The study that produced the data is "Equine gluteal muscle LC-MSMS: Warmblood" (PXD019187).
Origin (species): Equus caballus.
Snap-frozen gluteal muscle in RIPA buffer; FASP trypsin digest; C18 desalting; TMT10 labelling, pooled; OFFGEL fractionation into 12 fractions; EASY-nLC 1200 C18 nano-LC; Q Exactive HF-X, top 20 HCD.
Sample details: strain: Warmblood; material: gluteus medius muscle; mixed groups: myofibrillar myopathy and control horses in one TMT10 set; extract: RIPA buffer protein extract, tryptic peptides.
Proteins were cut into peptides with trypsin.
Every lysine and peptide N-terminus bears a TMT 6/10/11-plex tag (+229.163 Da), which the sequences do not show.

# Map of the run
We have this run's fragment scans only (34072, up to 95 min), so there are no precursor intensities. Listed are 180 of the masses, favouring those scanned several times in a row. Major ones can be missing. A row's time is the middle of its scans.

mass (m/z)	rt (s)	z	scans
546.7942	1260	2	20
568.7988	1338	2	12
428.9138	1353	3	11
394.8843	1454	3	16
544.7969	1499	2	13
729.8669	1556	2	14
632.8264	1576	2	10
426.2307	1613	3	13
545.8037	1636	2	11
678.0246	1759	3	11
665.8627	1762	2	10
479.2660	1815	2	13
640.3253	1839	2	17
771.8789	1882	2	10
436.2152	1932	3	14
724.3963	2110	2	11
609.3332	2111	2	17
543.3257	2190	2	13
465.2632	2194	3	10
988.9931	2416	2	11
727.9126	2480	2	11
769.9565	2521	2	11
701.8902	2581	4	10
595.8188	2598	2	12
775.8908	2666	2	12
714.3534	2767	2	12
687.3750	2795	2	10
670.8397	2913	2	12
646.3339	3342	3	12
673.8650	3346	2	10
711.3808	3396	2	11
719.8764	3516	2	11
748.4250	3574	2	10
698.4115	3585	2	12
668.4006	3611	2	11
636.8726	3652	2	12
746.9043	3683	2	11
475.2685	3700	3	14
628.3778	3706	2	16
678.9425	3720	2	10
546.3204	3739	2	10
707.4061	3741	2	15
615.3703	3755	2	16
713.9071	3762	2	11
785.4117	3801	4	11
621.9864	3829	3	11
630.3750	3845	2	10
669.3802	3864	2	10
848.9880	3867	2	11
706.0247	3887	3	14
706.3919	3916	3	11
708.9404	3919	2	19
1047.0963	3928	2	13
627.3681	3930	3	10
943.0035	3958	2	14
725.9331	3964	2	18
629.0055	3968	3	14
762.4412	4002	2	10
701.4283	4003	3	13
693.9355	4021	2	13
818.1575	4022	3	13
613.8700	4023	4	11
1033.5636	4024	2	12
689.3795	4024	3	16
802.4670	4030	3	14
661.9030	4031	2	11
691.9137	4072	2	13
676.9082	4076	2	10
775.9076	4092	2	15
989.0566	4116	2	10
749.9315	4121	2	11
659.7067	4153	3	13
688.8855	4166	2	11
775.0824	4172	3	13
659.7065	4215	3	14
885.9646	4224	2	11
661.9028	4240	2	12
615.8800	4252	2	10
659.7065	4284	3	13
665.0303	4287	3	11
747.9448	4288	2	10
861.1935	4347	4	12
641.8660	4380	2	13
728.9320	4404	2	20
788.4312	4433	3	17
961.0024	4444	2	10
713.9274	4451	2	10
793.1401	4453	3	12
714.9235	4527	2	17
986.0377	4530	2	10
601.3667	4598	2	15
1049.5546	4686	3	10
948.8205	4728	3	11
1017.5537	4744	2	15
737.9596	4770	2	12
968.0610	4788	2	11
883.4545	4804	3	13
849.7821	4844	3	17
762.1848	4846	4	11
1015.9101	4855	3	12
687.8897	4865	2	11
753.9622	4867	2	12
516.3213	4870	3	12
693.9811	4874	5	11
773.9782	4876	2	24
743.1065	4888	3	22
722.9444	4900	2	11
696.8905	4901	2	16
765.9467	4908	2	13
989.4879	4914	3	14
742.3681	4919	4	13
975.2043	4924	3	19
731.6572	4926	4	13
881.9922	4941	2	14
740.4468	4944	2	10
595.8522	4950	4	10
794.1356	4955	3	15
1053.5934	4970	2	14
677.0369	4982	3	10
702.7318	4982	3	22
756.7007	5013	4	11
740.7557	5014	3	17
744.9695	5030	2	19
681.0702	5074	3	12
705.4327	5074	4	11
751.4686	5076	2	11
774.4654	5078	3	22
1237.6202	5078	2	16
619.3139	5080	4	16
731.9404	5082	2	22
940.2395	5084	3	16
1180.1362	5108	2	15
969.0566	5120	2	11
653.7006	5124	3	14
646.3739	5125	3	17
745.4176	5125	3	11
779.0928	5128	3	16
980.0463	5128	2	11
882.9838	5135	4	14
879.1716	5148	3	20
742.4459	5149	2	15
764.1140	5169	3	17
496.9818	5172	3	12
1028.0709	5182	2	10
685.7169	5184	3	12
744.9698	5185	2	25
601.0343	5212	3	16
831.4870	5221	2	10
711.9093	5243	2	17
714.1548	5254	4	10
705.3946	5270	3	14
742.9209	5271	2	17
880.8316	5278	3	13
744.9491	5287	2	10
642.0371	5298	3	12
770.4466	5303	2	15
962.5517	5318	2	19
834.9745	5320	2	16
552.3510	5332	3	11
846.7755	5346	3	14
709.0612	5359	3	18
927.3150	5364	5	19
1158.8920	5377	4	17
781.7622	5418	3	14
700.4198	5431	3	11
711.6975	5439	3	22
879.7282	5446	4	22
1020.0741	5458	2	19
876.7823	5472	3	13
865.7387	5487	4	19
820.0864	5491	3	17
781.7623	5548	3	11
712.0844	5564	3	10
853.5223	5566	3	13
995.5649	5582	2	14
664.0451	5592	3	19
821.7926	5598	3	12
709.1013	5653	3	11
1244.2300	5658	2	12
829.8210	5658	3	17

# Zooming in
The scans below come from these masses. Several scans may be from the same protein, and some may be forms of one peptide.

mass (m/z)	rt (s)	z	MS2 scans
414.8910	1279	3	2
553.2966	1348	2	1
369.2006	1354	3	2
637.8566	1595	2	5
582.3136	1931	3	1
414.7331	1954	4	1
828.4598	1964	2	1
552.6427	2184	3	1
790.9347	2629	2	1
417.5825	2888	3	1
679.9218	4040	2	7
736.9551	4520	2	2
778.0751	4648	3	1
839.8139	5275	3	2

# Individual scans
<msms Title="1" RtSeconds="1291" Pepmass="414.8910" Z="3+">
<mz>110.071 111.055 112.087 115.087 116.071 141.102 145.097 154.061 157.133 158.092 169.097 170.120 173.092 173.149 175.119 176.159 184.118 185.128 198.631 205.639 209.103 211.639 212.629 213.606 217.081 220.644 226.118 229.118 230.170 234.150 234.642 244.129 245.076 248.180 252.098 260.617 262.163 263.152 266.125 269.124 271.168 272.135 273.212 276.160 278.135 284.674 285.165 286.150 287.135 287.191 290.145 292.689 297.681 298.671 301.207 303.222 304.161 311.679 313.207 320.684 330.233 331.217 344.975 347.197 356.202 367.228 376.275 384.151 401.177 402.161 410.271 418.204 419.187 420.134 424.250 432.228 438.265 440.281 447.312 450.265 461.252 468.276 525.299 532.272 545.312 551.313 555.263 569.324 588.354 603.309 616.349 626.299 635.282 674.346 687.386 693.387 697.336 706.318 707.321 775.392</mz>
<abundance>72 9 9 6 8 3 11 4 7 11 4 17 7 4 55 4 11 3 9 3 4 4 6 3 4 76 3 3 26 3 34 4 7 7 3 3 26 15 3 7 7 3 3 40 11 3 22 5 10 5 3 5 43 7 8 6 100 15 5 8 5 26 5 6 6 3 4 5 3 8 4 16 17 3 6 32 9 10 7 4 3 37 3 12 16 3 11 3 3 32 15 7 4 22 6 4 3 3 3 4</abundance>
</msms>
Labelled peaks: y1 175.119; y2 304.161; y3 419.187; y4 532.272; y5 603.309; y6 674.346; y7 775.392; b1 331.217; b2 468.276; b2^2 234.642; b3 569.324; b3^2 285.165; b4^2 320.684; b5^2 356.202; y1-17 158.092; y2-18 286.150; y2-17 287.135; y3-18 401.177; y3-17 402.161; b2-18 450.265; b3-18 551.313; b3-18^2 276.160; b4-18^2 311.679; b5-18 693.387; b5-18^2 347.197; b7-18^2 461.252; a1 303.222; a2 440.281; int TA-28 145.097; int AI-28 157.133; int TA 173.092; int AI 185.128; int DE-28 217.081; int TAA-18 226.118; int ID 229.118; int TAA 244.129; int DE 245.076; H immonium 110.071; R-17 immonium 112.087; intact tag 230.170
Putative IDs:
* THTAAIDER | 0.99

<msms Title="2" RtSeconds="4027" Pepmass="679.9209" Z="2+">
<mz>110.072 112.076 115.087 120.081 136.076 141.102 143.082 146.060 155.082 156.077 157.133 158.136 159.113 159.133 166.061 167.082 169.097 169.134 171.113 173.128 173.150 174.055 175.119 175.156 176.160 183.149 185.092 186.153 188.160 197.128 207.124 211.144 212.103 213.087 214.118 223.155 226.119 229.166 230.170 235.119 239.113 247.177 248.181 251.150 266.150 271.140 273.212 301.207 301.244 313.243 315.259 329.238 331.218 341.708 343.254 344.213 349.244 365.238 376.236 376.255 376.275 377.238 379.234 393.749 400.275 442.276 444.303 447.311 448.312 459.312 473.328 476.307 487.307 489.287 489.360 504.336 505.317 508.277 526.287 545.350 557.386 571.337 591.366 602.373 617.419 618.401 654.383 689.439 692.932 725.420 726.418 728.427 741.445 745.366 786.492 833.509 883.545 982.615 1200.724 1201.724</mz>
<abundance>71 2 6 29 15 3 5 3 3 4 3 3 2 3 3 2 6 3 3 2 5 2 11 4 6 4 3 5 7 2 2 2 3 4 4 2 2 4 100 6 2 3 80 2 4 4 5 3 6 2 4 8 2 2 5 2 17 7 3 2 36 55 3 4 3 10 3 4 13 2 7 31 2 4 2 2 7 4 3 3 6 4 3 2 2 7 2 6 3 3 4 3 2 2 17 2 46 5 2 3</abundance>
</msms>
Labelled peaks: y1 376.275; y2 505.317; y3 618.401; y4 689.439; y5 786.492; y5^2 393.749; y6 883.545; y6^2 442.276; y7 982.615; b1 377.238; b2 476.307; b5 741.445; y2-18 487.307; a1 349.244; a2 448.312; int PPA 266.150; int PPAL 379.234; int PPALE 508.277; F immonium 120.081; intact tag 230.170
Putative IDs:
* FVPPALEK | 0.99

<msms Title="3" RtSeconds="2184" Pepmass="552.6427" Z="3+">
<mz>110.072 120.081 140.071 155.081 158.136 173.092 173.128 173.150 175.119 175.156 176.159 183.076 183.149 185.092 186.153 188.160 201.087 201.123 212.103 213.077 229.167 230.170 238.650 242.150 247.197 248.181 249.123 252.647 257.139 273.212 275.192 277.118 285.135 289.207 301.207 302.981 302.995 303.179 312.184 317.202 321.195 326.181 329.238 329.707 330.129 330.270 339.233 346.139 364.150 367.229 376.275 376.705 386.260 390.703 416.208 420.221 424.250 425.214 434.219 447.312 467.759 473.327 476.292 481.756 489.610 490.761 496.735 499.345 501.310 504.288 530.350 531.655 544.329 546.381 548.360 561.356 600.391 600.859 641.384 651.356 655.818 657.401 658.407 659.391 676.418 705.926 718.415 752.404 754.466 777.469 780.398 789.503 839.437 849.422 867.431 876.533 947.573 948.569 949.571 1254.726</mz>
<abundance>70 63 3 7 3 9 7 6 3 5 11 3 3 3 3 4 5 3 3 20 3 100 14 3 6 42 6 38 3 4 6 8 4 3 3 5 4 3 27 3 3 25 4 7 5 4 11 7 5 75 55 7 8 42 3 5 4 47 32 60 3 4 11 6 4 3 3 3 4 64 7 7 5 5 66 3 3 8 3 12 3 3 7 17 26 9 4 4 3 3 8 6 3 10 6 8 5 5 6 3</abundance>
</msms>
Labelled peaks: y1 376.275; y2 447.312; y3 548.360; y4 676.418; y5 789.503; y6 876.533; b1 367.229; b2 504.288; b2^2 252.647; b3 651.356; b3^2 326.181; b4 780.398; b4^2 390.703; b5 867.431; b5^2 434.219; b6^2 490.761; y3-18 530.350; y4-18 658.407; y4-17 659.391; y4-18^2 329.707; b5-18 849.422; b5-18^2 425.214; b6-18^2 481.756; a1 339.233; a2 476.292; a4 752.404; a5 839.437; int TA-18 155.081; int TA 173.092; int SL-28 173.128; int SL 201.123; int LQ 242.150; int FE-28 249.123; int HF-28 257.139; int FE 277.118; int HF 285.135; int FES-18 346.139; int FES 364.150; H immonium 110.072; F immonium 120.081; intact tag 230.170
Putative IDs:
* HHFESLQTAK | 0.99

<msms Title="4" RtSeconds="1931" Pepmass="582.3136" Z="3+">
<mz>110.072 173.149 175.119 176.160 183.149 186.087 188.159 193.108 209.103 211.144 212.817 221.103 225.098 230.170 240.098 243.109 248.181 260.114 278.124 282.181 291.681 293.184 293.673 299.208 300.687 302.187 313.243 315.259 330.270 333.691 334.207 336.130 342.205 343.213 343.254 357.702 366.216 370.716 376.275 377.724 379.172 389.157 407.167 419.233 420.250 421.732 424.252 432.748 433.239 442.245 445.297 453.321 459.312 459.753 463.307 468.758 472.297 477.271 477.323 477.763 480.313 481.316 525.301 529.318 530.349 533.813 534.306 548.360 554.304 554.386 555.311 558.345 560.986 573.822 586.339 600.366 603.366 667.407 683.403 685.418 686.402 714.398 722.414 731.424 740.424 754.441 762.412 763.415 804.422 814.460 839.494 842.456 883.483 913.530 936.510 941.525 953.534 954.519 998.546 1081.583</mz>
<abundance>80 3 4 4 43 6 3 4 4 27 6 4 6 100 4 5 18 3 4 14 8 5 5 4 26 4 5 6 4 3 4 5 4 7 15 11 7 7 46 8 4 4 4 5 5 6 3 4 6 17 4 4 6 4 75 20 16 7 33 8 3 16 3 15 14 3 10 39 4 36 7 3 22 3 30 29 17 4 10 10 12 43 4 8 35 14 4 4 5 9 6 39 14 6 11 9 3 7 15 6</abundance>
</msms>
Labelled peaks: y1 376.275; y2 463.307; y3 600.366; y3^2 300.687; y5 804.422; b1 343.254; b2 472.297; b3 529.318; b4 586.339; b5 714.398; b6 842.456; b7 941.525; b8 998.546; y2-18 445.297; y3-18^2 291.681; y4-64 683.403; y5-64 740.424; y6-64 839.494; b9-64 1081.583; a1 315.259; a4 558.345; a5 686.402; a6 814.460; a7 913.530; precursor-64^3 560.986; int GGQ 243.109; H immonium 110.072; intact tag 230.170
Putative IDs:
* LEGGQQVGM[Oxidation]HSK | 0.99

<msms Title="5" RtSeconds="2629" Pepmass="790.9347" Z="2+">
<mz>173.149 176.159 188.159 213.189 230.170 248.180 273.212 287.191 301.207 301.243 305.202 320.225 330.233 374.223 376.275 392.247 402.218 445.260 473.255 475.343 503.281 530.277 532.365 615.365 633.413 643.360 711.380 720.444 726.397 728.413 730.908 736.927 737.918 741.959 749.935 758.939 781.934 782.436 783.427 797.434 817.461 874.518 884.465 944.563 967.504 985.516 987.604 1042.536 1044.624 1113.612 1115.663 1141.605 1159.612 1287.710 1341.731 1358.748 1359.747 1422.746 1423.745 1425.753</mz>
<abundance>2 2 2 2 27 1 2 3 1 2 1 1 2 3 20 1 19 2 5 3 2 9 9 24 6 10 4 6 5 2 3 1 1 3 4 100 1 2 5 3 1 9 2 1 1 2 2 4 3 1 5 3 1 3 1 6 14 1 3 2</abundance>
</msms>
Labelled peaks: y1 376.275; y2 475.343; y3 532.365; y4 633.413; y5 720.444; b1 287.191; b2 402.218; b3 473.255; b4 530.277; b5 643.360; y7-64 874.518; y8-64 987.604; y9-64 1044.624; y10-64 1115.663; b6-64 726.397; b7-64 797.434; b8-64 884.465; b9-64 985.516; b10-64 1042.536; b11-64 1141.605; a2 374.223; a3 445.260; a5 615.365; precursor-64^2 758.939; precursor-18^2 781.934; intact tag 230.170; precursor-18^2 M+1 782.436
Putative IDs:
* GDAGIM[Oxidation]ASTGVK | 0.99

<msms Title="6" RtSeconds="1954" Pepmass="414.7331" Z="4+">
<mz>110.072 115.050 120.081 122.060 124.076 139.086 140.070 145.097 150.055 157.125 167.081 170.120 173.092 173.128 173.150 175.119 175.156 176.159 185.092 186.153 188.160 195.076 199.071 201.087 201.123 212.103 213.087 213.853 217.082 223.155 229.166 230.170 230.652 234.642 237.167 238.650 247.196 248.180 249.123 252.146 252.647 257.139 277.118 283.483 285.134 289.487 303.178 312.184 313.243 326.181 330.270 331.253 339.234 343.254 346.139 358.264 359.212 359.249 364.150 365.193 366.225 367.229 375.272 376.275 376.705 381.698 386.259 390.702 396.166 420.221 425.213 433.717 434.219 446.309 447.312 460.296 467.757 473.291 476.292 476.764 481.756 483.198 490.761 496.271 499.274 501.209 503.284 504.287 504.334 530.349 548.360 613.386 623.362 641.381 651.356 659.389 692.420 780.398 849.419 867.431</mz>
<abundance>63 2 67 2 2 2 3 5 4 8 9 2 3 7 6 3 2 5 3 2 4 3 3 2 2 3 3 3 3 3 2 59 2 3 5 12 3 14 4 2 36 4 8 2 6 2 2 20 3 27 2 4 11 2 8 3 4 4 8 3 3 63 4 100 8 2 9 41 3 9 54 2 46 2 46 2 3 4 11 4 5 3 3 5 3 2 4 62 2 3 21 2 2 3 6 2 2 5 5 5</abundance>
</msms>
Same neutral mass as scan 3, in a different charge state, but 4 min earlier. The peaks in common include that scan's b4, b4^2, b5, b5^2, b6^2, y1, y2 and y3.
Labelled peaks: y1 376.275; y2 447.312; y3 548.360; b1 367.229; b2 504.287; b2^2 252.647; b3 651.356; b3^2 326.181; b4 780.398; b4^2 390.702; b5 867.431; b5^2 434.219; b6^2 490.761; y1-18 358.264; y1-17 359.249; y3-18 530.349; y4-17 659.389; b4-18^2 381.698; b5-18 849.419; b5-18^2 425.213; b6-18^2 481.756; a1 339.234; a2 476.292; a3 623.362; int TA-28 145.097; int TA 173.092; int SL-28 173.128; int ES-18 199.071; int SL 201.123; int ES 217.082; int FE-28 249.123; int HF-28 257.139; int FE 277.118; int HF 285.134; int FES-18 346.139; int FES 364.150; int HFES 501.209; H immonium 110.072; F immonium 120.081; intact tag 230.170
Putative IDs:
* HHFESLQTAK | 0.99

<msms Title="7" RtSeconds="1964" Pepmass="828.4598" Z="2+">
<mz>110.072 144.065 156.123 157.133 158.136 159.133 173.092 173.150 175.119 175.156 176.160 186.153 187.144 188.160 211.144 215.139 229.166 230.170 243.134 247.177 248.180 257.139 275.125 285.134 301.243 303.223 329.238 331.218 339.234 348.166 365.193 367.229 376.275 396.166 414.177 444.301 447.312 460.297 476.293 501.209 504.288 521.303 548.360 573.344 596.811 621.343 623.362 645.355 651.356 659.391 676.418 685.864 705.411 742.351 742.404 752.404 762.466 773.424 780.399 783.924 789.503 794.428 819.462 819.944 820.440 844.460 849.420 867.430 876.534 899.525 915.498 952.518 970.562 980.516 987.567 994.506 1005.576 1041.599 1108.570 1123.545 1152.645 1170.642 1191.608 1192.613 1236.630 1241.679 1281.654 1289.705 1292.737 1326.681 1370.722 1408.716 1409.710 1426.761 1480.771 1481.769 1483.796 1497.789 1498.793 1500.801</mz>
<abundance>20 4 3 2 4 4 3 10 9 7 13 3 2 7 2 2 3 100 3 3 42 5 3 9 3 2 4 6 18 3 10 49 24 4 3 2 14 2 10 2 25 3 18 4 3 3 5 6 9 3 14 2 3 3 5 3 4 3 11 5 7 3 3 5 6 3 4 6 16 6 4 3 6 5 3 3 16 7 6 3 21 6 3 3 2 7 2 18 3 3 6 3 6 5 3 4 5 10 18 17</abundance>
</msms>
Same neutral mass as scan 3, in a different charge state, but 4 min earlier. Shared peaks include scan 3's b4, b5, y1, y2, y3, y4, y5 and y6.
Labelled peaks: y1 376.275; y2 447.312; y3 548.360; y4 676.418; y5 789.503; y6 876.534; y7 1005.576; y8 1152.645; y9 1289.705; y9^2 645.355; b1 367.229; b2 504.288; b3 651.356; b4 780.399; b5 867.430; b6 980.516; b7 1108.570; y4-17 659.391; y7-18 987.567; b5-18 849.420; b8-18 1191.608; a1 339.234; a2 476.293; a3 623.362; a4 752.404; a6 952.518; precursor-18^2 819.462; int TA 173.092; int HF-28 257.139; int HF 285.134; int HFE-18 396.166; int HFE 414.177; int HFES 501.209; H immonium 110.072; intact tag 230.170; b8-18 M+1 1192.613
Putative IDs:
* HHFESLQTAK | 0.99

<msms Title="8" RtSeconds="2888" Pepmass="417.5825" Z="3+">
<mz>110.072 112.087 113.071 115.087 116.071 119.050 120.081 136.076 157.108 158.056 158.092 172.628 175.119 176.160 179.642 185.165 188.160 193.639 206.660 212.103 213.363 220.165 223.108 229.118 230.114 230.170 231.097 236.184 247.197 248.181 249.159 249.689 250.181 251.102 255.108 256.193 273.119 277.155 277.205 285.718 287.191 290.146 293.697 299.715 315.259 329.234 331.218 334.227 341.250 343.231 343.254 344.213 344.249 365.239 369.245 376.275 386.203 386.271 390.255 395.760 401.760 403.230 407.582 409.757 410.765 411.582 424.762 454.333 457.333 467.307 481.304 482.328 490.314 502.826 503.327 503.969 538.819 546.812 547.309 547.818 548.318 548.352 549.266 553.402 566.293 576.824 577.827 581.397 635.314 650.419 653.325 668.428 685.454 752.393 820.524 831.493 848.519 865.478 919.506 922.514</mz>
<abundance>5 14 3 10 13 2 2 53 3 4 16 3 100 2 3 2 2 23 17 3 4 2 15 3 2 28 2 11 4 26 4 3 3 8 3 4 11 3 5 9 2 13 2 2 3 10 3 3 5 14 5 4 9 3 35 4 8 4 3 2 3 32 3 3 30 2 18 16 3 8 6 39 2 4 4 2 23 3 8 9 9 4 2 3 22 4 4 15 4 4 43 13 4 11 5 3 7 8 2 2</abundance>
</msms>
Labelled peaks: y1 175.119; y2 290.146; y3 403.230; y4 566.293; y5 653.325; y6 752.393; y7 865.478; b1 386.271; b1^2 193.639; b2^2 250.181; b3^2 299.715; b4 685.454; b4^2 343.231; b5 848.519; b5^2 424.762; b6^2 481.304; b7^2 538.819; y1-18 157.108; y1-17 158.092; y2-17 273.119; y3-17 386.203; y4-17 549.266; y5-18 635.314; b2-17 482.328; b3-17 581.397; b4-17 668.428; b4-18^2 334.227; b5-17 831.493; a5 820.524; precursor-18^3 411.582; int SY-28 223.108; int LD 229.118; int YL-28 249.159; int SY 251.102; int YL 277.155; R-17 immonium 112.087; Y immonium 136.076; intact tag 230.170
Putative IDs:
* RLVSYLDR | 0.99

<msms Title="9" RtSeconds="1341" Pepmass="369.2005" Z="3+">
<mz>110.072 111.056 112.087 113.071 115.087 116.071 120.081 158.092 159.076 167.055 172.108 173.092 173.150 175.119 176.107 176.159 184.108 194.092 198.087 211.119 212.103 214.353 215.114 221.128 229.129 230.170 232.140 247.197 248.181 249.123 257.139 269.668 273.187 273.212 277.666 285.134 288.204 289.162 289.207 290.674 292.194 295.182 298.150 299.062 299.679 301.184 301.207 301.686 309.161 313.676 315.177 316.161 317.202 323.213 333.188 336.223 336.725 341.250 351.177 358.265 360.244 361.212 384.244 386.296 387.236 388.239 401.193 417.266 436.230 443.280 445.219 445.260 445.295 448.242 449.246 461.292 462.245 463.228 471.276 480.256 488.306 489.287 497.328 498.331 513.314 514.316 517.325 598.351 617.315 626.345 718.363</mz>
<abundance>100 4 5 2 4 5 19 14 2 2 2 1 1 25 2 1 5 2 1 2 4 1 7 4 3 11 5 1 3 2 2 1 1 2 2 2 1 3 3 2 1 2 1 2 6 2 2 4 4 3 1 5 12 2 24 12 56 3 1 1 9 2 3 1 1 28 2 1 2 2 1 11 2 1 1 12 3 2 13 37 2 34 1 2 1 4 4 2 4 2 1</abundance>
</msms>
Labelled peaks: y1 175.119; y2 232.140; y3 333.188; y4 480.256; y5 617.315; y5^2 309.161; y6 718.363; b1 317.202; b2 388.239; b3 489.287; b4 626.345; b4^2 313.676; y1-17 158.092; y2-17 215.114; y3-18 315.177; y3-17 316.161; y4-18 462.245; y4-17 463.228; b3-18 471.276; a1 289.207; a2 360.244; a3 461.292; a4 598.351; int TG 159.076; int AT 173.092; int FT-28 221.128; int FT 249.123; int HF-28 257.139; int HF 285.134; H immonium 110.072; R-17 immonium 112.087; F immonium 120.081; intact tag 230.170
Putative IDs:
* SATHFTGR | 0.99

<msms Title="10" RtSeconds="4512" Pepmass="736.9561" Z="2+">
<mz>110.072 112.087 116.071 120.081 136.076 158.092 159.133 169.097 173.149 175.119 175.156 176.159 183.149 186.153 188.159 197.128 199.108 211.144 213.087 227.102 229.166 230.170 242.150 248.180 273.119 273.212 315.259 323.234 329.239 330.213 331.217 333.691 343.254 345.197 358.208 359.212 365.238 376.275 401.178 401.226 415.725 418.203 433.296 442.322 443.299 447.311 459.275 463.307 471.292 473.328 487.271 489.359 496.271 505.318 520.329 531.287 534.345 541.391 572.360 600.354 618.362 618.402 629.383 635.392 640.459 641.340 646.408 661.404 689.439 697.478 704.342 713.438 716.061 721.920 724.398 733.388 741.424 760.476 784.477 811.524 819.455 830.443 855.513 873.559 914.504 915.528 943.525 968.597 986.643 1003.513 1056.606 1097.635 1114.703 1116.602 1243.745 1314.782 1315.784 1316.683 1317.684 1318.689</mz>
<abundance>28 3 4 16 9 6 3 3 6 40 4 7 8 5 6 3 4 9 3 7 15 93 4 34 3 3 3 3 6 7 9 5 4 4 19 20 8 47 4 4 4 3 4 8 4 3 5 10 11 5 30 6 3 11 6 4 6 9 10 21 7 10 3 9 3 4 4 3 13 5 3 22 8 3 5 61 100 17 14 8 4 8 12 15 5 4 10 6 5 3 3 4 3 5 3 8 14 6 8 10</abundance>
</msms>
Labelled peaks: y1 376.275; y2 505.318; y3 618.402; y4 689.439; y5 760.476; y6 873.559; y7 986.643; y8 1114.703; b1 359.212; b2 487.271; b3 600.354; b4 713.438; b5 784.477; b6 855.513; b7 968.597; b8 1097.635; a1 331.217; a2 459.275; a3 572.360; intact tag 230.170
Putative IDs:
* EQILAALEK | 0.99
Another precursor seems to contribute: ELFDPIIQDR, 2+, precursor 737.91. Ions: y1 175.119; y3 418.203; y4 531.287; y6 741.424; y8 1003.513; y9 1116.602

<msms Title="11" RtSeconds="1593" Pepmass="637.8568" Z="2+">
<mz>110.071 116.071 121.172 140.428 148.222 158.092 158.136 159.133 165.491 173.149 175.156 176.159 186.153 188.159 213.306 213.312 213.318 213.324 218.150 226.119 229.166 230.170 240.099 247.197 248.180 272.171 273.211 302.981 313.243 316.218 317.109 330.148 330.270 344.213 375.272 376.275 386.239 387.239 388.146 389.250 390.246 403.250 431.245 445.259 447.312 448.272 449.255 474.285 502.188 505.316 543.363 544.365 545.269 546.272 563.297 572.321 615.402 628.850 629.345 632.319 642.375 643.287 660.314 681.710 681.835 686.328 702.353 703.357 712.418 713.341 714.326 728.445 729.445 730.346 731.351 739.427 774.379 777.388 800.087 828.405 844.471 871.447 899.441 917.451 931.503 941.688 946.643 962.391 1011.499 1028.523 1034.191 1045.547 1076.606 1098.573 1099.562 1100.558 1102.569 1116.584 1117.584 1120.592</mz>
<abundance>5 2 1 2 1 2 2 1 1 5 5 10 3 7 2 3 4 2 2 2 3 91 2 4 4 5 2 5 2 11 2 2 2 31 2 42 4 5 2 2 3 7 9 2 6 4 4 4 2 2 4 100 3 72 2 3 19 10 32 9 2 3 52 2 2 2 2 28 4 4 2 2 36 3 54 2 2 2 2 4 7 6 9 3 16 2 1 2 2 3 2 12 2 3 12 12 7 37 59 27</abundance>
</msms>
Labelled peaks: y1 376.275; y2 447.312; y3 544.365; y4 615.402; y5 729.445; y6 844.471; y7 931.503; b1 344.213; b2 431.245; b3 546.272; b4 660.314; b5 731.351; b6 828.405; b7 899.441; y5-17 712.418; b4-17 643.287; b5-18 713.341; b5-17 714.326; a1 316.218; a2 403.250; a4 632.319; a5 703.357; a7 871.447; precursor-18^2 628.850; precursor-17^2 629.345; int SDN 317.109; int SDNA 388.146; intact tag 230.170
Putative IDs:
* NSDNAPAK | 0.99

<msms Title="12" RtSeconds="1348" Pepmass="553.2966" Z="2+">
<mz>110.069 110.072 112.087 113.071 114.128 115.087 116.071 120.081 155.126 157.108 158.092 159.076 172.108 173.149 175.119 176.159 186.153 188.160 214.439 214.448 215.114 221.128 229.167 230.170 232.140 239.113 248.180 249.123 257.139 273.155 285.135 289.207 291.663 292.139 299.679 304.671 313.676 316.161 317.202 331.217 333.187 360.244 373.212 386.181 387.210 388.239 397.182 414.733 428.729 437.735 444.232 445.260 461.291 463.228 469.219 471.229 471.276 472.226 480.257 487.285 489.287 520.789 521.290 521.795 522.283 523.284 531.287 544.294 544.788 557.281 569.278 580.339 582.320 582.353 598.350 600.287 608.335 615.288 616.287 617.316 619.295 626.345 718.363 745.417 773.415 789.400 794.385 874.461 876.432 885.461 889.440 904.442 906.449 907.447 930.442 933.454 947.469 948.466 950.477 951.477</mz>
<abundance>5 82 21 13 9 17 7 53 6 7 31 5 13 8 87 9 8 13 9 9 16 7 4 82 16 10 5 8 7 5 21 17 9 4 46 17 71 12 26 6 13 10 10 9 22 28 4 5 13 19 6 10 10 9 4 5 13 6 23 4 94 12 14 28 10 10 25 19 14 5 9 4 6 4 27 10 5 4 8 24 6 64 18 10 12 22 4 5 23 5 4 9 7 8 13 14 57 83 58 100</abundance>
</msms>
Same neutral mass as scan 9, at another charge and at about the same time. The peaks in common include scan 9's b4, b4^2, y1, y2, y3, y4, y5 and y6.
Labelled peaks: y1 175.119; y2 232.140; y3 333.187; y4 480.257; y5 617.316; y6 718.363; y7 789.400; b1 317.202; b2 388.239; b3 489.287; b4 626.345; b4^2 313.676; b5 773.415; b5^2 387.210; b6 874.461; b6^2 437.735; y1-18 157.108; y1-17 158.092; y2-17 215.114; y3-17 316.161; y4-17 463.228; y5-17 600.287; b3-18 471.276; b4-18 608.335; b4-18^2 304.671; b6-18^2 428.729; a1 289.207; a2 360.244; a3 461.291; a4 598.350; a5 745.417; precursor-18^2 544.294; precursor-17^2 544.788; int TG 159.076; int FT-28 221.128; int TH 239.113; int FT 249.123; int HF-28 257.139; int HF 285.135; int THF 386.181; H immonium 110.072; R-17 immonium 112.087; F immonium 120.081; intact tag 230.170
Putative IDs:
* SATHFTGR | 0.99

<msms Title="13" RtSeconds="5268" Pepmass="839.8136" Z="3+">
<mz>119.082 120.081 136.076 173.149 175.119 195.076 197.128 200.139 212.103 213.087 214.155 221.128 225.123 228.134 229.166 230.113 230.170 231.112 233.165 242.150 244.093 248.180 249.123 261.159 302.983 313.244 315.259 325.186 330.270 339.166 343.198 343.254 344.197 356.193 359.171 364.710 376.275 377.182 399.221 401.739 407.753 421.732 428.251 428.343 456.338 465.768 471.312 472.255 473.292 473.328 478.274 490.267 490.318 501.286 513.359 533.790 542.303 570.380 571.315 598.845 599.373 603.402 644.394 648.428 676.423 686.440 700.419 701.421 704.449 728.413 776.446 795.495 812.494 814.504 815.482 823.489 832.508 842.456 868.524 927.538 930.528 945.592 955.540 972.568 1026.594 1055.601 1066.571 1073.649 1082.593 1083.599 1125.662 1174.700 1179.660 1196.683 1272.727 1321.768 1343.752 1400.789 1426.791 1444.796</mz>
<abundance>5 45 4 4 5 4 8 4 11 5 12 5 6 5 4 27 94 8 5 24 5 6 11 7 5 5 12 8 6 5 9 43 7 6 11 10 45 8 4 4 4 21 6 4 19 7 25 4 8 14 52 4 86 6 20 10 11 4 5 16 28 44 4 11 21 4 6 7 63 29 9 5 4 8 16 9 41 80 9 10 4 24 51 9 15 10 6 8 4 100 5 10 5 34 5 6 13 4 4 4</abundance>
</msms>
Labelled peaks: y1 376.275; y2 490.318; y3 603.402; y4 704.449; y5 832.508; y6 945.592; y7 1073.649; y8 1174.700; y9 1321.768; b1 343.254; b2 471.312; b3 599.373; b4 728.413; b5 842.456; b6 955.540; b7 1083.599; b8 1196.683; b9 1343.752; b10 1444.796; y4-18 686.440; y5-18 814.504; y5-17 815.482; y5-18^2 407.753; b7-17 1066.571; b8-17 1179.660; b10-18 1426.791; a1 315.259; a4 700.419; a7 1055.601; int NL-28 200.139; int TQ-18 212.103; int LQ-28 214.155; int FT-28 221.128; int NL 228.134; int TQ 230.113; int FT-18 231.112; int IF-28 233.165; int LQ 242.150; int EN 244.093; int FT 249.123; int IF 261.159; int TQL-18 325.186; int TQL 343.198; int NLQ 356.193; int FTQ-18 359.171; int FTQ 377.182; int QIFT 490.267; F immonium 120.081; intact tag 230.170
Putative IDs:
* LQQENLQIFTQLQTLNK | 0.99

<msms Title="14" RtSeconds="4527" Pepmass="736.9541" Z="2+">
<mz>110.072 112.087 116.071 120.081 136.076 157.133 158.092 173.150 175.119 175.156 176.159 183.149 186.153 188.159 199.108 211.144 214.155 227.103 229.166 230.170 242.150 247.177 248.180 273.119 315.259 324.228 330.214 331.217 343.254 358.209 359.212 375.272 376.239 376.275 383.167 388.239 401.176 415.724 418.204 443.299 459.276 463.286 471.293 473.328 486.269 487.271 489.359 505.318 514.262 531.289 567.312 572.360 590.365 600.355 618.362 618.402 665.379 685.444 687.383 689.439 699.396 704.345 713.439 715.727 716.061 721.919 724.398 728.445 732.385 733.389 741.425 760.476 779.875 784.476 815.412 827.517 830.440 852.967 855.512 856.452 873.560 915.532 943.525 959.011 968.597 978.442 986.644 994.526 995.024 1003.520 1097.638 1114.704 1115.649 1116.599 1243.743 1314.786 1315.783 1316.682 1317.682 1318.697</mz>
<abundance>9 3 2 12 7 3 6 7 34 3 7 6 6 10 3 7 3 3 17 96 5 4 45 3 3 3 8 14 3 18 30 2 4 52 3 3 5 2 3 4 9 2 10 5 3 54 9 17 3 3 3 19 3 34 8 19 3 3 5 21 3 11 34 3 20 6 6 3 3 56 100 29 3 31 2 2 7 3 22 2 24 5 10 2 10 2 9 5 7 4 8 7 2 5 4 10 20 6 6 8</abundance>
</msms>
The same precursor as scan 10 and at about the same time. The peaks in common include scan 10's y1, y2, y3, y4, y5, y6, y7 and y8.
Labelled peaks: y1 376.275; y2 505.318; y3 618.402; y4 689.439; y5 760.476; y6 873.560; y7 986.644; y8 1114.704; b1 359.212; b2 487.271; b3 600.355; b4 713.439; b5 784.476; b6 855.512; b7 968.597; b8 1097.638; a1 331.217; a2 459.276; a3 572.360; a4 685.444; a6 827.517; precursor-17^2 728.445; intact tag 230.170
Putative IDs:
* EQILAALEK | 0.99
Another precursor seems to contribute: ELFDPIIQDR, 2+, precursor 737.91. Ions: y1 175.119; y3 418.204; y4 531.289; y6 741.425; y7 856.452; y8 1003.520; y9 1116.599

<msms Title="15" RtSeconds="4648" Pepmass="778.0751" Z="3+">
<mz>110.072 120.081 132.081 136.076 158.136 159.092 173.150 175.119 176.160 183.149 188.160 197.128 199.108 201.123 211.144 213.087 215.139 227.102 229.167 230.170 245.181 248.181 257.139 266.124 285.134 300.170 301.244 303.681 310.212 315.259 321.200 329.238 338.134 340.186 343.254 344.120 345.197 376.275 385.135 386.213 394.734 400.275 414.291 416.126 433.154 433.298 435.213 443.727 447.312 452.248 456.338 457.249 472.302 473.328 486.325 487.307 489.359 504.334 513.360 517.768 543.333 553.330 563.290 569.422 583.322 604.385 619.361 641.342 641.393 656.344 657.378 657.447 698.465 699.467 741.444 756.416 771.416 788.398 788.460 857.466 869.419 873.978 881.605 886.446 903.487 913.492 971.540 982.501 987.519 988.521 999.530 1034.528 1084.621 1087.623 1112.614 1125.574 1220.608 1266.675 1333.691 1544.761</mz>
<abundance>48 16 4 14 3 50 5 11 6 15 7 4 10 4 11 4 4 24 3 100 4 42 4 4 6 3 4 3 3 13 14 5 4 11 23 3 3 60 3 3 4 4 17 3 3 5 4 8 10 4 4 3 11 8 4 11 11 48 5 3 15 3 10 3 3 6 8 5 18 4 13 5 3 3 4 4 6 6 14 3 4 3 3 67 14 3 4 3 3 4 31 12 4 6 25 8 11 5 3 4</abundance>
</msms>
Labelled peaks: y1 376.275; y2 504.334; y3 641.393; y3^2 321.200; y4 788.460; y4^2 394.734; y5 903.487; y5^2 452.248; y6 1034.528; y6^2 517.768; y7 1220.608; y8 1333.691; b1 343.254; b2 414.291; b3 543.333; b4 657.378; b5 771.416; b6 886.446; b7 999.530; b8 1112.614; b11 1544.761; y2-18 486.325; y2-17 487.307; b6-17 869.419; b7-17 982.501; a1 315.259; a7 971.540; a8 1084.621; int FH-28 257.139; int HQ 266.124; int FH 285.134; int LW 300.170; int NND 344.120; int WMD 433.154; H immonium 110.072; F immonium 120.081; W immonium 159.092; intact tag 230.170
Putative IDs:
* IAENNDLLWMDFHQK | 0.99

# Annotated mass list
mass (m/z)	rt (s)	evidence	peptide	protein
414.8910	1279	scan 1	THTAAIDER	NEK9
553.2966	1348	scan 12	SATHFTGR	NAXE
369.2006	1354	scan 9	SATHFTGR	NAXE
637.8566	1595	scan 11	NSDNAPAK	BIN1
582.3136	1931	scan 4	LEGGQQVGM[Oxidation]HSK	NEK9
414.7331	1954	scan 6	HHFESLQTAK	BIN1
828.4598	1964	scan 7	HHFESLQTAK	BIN1
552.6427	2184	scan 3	HHFESLQTAK	BIN1
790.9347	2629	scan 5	GDAGIM[Oxidation]ASTGVK	NAXE
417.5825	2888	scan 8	RLVSYLDR	PSAP
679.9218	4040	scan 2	FVPPALEK	NAXE
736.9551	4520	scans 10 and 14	EQILAALEK	PSAP
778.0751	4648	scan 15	IAENNDLLWMDFHQK	BIN1
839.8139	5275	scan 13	LQQENLQIFTQLQTLNK	NEK9

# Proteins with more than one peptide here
- Scans 1, 4 and 13: 3 peptides of Serine/threonine-protein kinase Nek9 (NEK9, F7AVH3). These scans cover residues 607-615, 896-912 and 914-925 of its 959 residues.
- Scans 2, 5, 9 and 12: 3 peptides of NAD(P)H-hydrate epimerase (NAXE, A0A3Q2LNW9). These scans cover residues 47-58, 226-233 and 241-248 of its 267 residues.
- Scans 3, 6, 7, 11 and 15: 3 peptides of Bridging integrator 1 (BIN1, A0A3Q2IC97). These scans cover residues 107-121, 159-168 and 273-280 of its 459 residues.
- Scans 8, 10 and 14: 2 peptides of Prosaposin (PSAP, F6YQM5). These scans cover residues 413-420 and 429-437 of its 551 residues.